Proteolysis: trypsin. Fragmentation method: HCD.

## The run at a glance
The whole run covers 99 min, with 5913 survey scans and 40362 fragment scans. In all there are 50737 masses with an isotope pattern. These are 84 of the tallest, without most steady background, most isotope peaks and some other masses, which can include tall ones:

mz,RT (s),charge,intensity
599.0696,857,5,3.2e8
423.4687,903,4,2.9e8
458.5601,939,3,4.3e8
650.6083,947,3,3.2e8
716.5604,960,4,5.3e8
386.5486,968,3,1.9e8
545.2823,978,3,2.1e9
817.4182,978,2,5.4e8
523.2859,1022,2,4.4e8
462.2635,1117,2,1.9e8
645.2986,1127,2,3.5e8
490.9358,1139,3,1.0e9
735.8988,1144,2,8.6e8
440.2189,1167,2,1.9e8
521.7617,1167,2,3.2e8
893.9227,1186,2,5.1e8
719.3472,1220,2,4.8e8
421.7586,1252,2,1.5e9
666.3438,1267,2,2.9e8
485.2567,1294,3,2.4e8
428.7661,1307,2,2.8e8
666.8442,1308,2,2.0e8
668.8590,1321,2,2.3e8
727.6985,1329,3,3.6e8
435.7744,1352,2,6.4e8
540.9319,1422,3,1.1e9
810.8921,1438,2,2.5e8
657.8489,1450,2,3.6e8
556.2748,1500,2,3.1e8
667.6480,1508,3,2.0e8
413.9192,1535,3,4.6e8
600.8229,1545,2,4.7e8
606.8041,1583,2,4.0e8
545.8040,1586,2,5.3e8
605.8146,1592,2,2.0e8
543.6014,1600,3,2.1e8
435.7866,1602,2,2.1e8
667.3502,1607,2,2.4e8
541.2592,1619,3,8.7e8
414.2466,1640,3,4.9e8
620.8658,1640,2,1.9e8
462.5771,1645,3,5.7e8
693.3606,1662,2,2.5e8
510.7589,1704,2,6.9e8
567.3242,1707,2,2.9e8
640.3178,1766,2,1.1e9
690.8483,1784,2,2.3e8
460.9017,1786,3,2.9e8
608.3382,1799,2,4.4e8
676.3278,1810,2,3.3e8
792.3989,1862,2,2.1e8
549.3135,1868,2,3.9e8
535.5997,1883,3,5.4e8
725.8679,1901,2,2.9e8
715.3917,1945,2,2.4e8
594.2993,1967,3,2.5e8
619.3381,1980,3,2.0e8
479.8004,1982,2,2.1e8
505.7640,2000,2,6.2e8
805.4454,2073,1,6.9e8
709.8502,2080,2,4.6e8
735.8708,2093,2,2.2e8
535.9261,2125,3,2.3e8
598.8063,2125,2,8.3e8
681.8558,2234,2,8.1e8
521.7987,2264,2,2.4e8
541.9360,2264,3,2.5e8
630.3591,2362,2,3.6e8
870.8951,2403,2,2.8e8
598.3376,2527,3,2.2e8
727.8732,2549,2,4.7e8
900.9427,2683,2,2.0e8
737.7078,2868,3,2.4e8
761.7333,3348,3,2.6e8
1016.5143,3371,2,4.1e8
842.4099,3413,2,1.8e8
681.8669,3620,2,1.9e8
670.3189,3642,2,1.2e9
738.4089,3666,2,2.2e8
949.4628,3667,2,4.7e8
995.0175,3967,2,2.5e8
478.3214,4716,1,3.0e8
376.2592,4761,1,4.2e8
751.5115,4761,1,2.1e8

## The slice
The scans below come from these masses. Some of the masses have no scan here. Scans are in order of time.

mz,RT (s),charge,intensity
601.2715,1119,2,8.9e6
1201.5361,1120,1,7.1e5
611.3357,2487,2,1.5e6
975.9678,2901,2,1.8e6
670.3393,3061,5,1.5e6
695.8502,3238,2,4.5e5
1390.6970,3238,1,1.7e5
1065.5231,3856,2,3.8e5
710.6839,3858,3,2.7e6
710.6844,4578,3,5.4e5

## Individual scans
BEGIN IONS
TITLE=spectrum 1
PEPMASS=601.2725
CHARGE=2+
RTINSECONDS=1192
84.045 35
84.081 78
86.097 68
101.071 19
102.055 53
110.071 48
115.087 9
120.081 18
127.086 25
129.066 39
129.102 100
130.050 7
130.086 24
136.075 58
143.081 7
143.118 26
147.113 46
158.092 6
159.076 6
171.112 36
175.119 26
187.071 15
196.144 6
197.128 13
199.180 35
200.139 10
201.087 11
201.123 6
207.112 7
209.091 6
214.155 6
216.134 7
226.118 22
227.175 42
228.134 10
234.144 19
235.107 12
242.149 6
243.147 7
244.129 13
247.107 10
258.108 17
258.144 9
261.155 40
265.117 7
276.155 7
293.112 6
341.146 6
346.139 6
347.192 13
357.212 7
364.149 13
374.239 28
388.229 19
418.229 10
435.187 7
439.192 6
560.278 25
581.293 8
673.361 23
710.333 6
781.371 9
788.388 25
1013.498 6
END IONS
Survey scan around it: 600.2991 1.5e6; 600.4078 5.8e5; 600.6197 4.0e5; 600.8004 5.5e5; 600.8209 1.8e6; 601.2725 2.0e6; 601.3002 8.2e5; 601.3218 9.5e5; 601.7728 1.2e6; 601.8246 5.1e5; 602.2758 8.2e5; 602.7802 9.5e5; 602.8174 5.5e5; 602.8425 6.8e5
First choice: AGEYAEYAAEK (99%)
Fragment matches: 129.102 y1-H2O, 84.081 immonium K-NH3, 136.075 immonium Y, 102.055 immonium E, 147.113 y1, 129.066 b2, 84.045 immonium E-H2O, 130.086 y1-NH3, 101.071 a2, 258.108 b3, 364.149 internal-EYA, 347.192 y3, 418.229 y4, 258.144 y2-H2O, 781.371 y7, 581.293 y5, 435.187 internal-AEYA, 276.155 y2, 346.139 internal-EYA-H2O, 710.333 y6

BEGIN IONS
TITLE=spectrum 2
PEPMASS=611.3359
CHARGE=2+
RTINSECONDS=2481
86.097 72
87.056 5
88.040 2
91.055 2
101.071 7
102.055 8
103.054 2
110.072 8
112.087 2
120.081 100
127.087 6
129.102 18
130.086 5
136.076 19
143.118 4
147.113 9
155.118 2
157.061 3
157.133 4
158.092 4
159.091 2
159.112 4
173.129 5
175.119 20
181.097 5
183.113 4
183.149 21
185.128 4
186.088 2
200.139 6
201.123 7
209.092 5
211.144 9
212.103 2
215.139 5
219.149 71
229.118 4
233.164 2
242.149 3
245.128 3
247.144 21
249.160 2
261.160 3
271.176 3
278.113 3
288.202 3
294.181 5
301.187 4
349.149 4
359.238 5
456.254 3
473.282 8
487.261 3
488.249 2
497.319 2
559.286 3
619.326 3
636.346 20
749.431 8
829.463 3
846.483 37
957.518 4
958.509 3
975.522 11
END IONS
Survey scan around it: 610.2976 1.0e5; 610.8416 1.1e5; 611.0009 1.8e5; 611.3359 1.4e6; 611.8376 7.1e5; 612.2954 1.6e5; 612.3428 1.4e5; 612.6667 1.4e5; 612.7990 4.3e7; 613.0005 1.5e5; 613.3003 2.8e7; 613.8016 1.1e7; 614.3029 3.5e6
First choice: FVEPIYNAIR (99%)
Fragment matches: 120.081 immonium F, 86.097 immonium L/I, 219.149 a2, 846.483 y7, 247.144 b2, 183.149 internal-PI-CO, 175.119 y1, 636.346 y5, 136.076 immonium Y, 975.522 y8, 211.144 internal-PI, 473.282 y4, 102.055 immonium E, 749.431 y6, 201.123 internal-VE-CO, 87.056 immonium N, 359.238 y3, 157.133 internal-AI-CO, 957.518 y8-H2O, 158.092 y1-NH3, 349.149 internal-YNA, 185.128 internal-AI, 229.118 internal-VE, 271.176 y2-NH3, 288.202 y2, 278.113 internal-YN, 559.286 internal-PIYNA, 456.254 y4-NH3, 619.326 y5-NH3, 829.463 y7-NH3, 186.088 internal-NA, 488.249 internal-PIYN, 112.087 immonium R-NH3

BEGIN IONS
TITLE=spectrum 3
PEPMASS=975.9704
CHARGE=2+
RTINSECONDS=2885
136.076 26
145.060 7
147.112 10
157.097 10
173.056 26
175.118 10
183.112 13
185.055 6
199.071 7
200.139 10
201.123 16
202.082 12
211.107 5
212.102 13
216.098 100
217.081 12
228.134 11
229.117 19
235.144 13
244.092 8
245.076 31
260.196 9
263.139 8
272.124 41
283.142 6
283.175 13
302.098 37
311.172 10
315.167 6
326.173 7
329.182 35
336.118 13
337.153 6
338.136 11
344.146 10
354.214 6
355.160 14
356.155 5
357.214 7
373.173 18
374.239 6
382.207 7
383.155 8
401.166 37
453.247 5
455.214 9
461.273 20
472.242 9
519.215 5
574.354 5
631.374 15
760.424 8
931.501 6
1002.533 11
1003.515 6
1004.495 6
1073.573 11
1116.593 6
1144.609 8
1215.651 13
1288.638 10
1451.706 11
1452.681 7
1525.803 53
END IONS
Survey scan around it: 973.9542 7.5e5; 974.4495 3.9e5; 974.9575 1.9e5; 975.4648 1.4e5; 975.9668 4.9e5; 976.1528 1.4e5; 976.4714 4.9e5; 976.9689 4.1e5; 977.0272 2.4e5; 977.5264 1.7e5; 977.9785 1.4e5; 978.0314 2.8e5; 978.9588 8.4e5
First choice: VGDEVYGDINEEGLSNLK (99%)
Fragment matches: 272.124 b3, 401.166 b4, 302.098 internal-GDE, 136.076 immonium Y, 461.273 y4, 373.173 a4, 631.374 y6, 336.118 internal-YGD, 1451.706 y13, 1288.638 y12, 147.112 y1, 157.097 b2, 344.146 internal-DEV, 260.196 y2, 383.155 b4-H2O, 760.424 y7, 357.214 y3-NH3, 374.239 y3, 1003.515 y9, 315.167 internal-LSN, 1116.593 y10, 574.354 y5

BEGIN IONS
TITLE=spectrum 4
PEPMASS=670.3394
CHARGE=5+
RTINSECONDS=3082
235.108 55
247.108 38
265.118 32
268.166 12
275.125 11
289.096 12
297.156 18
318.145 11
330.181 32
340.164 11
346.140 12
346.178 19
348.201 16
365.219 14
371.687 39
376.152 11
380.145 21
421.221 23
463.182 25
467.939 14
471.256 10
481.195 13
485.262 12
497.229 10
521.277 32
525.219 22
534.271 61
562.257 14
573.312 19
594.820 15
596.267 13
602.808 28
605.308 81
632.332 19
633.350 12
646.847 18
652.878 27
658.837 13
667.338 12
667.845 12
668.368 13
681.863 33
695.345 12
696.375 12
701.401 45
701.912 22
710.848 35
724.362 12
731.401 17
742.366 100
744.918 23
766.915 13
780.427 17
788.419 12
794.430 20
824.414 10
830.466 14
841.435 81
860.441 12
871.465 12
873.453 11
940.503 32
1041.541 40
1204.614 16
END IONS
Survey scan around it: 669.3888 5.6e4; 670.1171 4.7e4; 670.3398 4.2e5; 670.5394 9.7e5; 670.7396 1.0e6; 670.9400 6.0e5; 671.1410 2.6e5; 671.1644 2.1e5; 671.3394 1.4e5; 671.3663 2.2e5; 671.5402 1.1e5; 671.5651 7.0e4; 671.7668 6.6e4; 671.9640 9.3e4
First choice: FSIK[Carbamidomethyl]GQPVHHFVGTSTFSEYTVVHAGC[Carbamidomethyl]VAK (15%) / FSIKGQPVH[Carbamidomethyl]HFVGTSTFSEYTVVHAGC[Carbamidomethyl]VAK (10%) / FSIKGQPVHH[Carbamidomethyl]FVGTSTFSEYTVVHAGC[Carbamidomethyl]VAK (10%) / another sequence or form (65%)
The peaks do not settle the modification site.
Fragment matches (top candidate): 742.366 y7, 605.308 y6, 841.435 y8, 534.271 y5, 235.108 b2, 371.687 y7++, 247.108 internal-YT-H2O, 710.848 y13++, 330.181 b3-H2O, 521.277 y10++, 940.503 y9, 265.118 internal-YT, 602.808 y11++, 421.221 y8++, 380.145 internal-SEY, 1204.614 y11, 594.820 b10++, 481.195 internal-SEYT, 667.845 y12++ 13C, 289.096 internal-AGC[Carbamidomethyl], 667.338 y12++, 275.125 internal-HH, 824.414 y8-NH3

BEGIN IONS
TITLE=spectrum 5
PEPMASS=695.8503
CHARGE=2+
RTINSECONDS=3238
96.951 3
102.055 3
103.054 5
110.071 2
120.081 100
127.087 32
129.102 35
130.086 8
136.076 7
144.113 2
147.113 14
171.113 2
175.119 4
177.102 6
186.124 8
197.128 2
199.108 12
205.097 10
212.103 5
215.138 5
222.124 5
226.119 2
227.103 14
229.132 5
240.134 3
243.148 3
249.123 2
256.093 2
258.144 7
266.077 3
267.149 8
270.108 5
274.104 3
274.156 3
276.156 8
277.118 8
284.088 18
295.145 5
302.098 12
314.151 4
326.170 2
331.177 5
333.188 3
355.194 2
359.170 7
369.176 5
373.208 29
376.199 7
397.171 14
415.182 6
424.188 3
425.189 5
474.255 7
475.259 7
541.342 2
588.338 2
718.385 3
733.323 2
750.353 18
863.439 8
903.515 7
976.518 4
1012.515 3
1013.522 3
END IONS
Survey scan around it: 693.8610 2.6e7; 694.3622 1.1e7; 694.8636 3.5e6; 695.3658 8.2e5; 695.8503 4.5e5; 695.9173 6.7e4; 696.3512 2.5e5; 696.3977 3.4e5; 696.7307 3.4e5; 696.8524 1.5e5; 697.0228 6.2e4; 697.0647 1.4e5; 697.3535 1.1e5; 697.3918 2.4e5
First choice: [Formyl]-EGSLLLPNYNSR (90%)
Fragment matches: 750.353 y6, 284.088 b3-H2O, 397.171 b4-H2O, 302.098 b3, 863.439 y7, 136.076 immonium Y, 359.170 y3-NH3, 376.199 y3, 258.144 internal-GSL, 415.182 b4, 175.119 y1, 976.518 y8, 240.134 internal-GSL-H2O, 274.104 a3, 102.055 immonium E, 733.323 y6-NH3

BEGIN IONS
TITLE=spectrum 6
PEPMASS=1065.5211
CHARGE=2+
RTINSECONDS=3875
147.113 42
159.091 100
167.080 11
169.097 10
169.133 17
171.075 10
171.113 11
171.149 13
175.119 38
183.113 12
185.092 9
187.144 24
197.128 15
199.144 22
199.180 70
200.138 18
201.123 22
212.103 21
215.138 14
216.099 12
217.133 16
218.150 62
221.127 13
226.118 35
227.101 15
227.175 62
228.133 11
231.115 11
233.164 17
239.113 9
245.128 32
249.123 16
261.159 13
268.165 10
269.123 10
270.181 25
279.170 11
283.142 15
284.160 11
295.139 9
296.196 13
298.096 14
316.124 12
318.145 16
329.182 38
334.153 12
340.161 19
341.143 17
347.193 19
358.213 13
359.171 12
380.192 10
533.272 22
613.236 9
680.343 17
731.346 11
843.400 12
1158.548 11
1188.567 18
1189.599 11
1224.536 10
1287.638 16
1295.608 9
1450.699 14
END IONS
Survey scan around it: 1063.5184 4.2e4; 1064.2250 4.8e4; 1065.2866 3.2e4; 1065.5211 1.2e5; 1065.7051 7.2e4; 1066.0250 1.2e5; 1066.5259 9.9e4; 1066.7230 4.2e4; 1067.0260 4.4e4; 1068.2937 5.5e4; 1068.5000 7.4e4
First choice: ILFTSLC[Carbamidomethyl]HTDVYFWEAK (99%)
Fragment matches: 159.091 immonium W, 199.180 a2, 218.150 y2, 227.175 b2, 147.113 y1, 329.182 y3-H2O, 201.123 y2-NH3, 533.272 y4, 347.193 y3, 200.138 y2-H2O, 1188.567 b10, 233.164 internal-LF-CO, 680.343 y5, 249.123 internal-FT, 1287.638 b11, 298.096 internal-C[Carbamidomethyl]H, 1450.699 b12, 261.159 internal-LF, 221.127 internal-FT-CO, 334.153 internal-FW, 843.400 y6, 1158.548 y9, 231.115 internal-FT-H2O, 239.113 internal-HT, 1295.608 y10

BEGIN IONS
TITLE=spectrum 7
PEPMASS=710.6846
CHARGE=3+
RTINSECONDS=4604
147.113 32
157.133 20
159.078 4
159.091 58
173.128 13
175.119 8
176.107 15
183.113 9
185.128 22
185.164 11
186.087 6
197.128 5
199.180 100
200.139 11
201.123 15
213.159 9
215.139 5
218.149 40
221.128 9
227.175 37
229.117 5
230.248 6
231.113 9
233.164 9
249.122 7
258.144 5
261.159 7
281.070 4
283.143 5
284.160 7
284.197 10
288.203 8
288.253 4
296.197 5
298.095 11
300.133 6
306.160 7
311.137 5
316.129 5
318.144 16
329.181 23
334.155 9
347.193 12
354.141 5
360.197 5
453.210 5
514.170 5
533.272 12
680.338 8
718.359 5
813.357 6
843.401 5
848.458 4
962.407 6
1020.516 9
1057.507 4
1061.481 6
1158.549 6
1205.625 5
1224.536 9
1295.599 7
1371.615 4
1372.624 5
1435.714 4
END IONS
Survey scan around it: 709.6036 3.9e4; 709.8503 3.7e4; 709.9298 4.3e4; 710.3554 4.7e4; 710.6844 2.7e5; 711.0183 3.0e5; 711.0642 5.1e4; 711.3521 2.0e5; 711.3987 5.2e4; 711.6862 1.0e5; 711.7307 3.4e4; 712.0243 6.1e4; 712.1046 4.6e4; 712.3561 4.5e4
Same neutral mass as scan 6, at another charge, but 12 min later. Recurring here: that scan's y1, y2, y3, y4, y5, y6, y9 and y10.
First choice: ILFTSLC[Carbamidomethyl]HTDVYFWEAK (99%)
Fragment matches: 199.180 a2, 159.091 immonium W, 218.149 y2, 227.175 b2, 147.113 y1, 329.181 y3-H2O, 201.123 y2-NH3, 347.193 y3, 533.272 y4, 200.139 y2-H2O, 298.095 internal-C[Carbamidomethyl]H, 231.113 internal-FT-H2O, 221.128 internal-FT-CO, 334.155 internal-FW, 233.164 internal-LF-CO, 680.338 y5, 306.160 internal-FW-CO, 249.122 internal-FT, 1295.599 y10, 261.159 internal-LF, 1158.549 y9, 316.129 internal-WE, 354.141 internal-HTD, 514.170 internal-C[Carbamidomethyl]HTD, 311.137 internal-YF, 843.401 y6, 283.143 internal-YF-CO, 453.210 internal-HTDV, 1057.507 y8

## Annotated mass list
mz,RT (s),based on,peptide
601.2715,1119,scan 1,AGEYAEYAAEK
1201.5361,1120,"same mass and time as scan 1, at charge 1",AGEYAEYAAEK
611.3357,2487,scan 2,FVEPIYNAIR
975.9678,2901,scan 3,VGDEVYGDINEEGLSNLK
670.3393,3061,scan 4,FSIK[Carbamidomethyl]GQPVHHFVGTSTFSEYTVVHAGC[Carbamidomethyl]VAK (only a guess)
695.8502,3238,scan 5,[Formyl]-EGSLLLPNYNSR
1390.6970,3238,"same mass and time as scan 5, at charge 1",[Formyl]-EGSLLLPNYNSR
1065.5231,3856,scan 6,ILFTSLC[Carbamidomethyl]HTDVYFWEAK
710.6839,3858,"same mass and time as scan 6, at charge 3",ILFTSLC[Carbamidomethyl]HTDVYFWEAK
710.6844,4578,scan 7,ILFTSLC[Carbamidomethyl]HTDVYFWEAK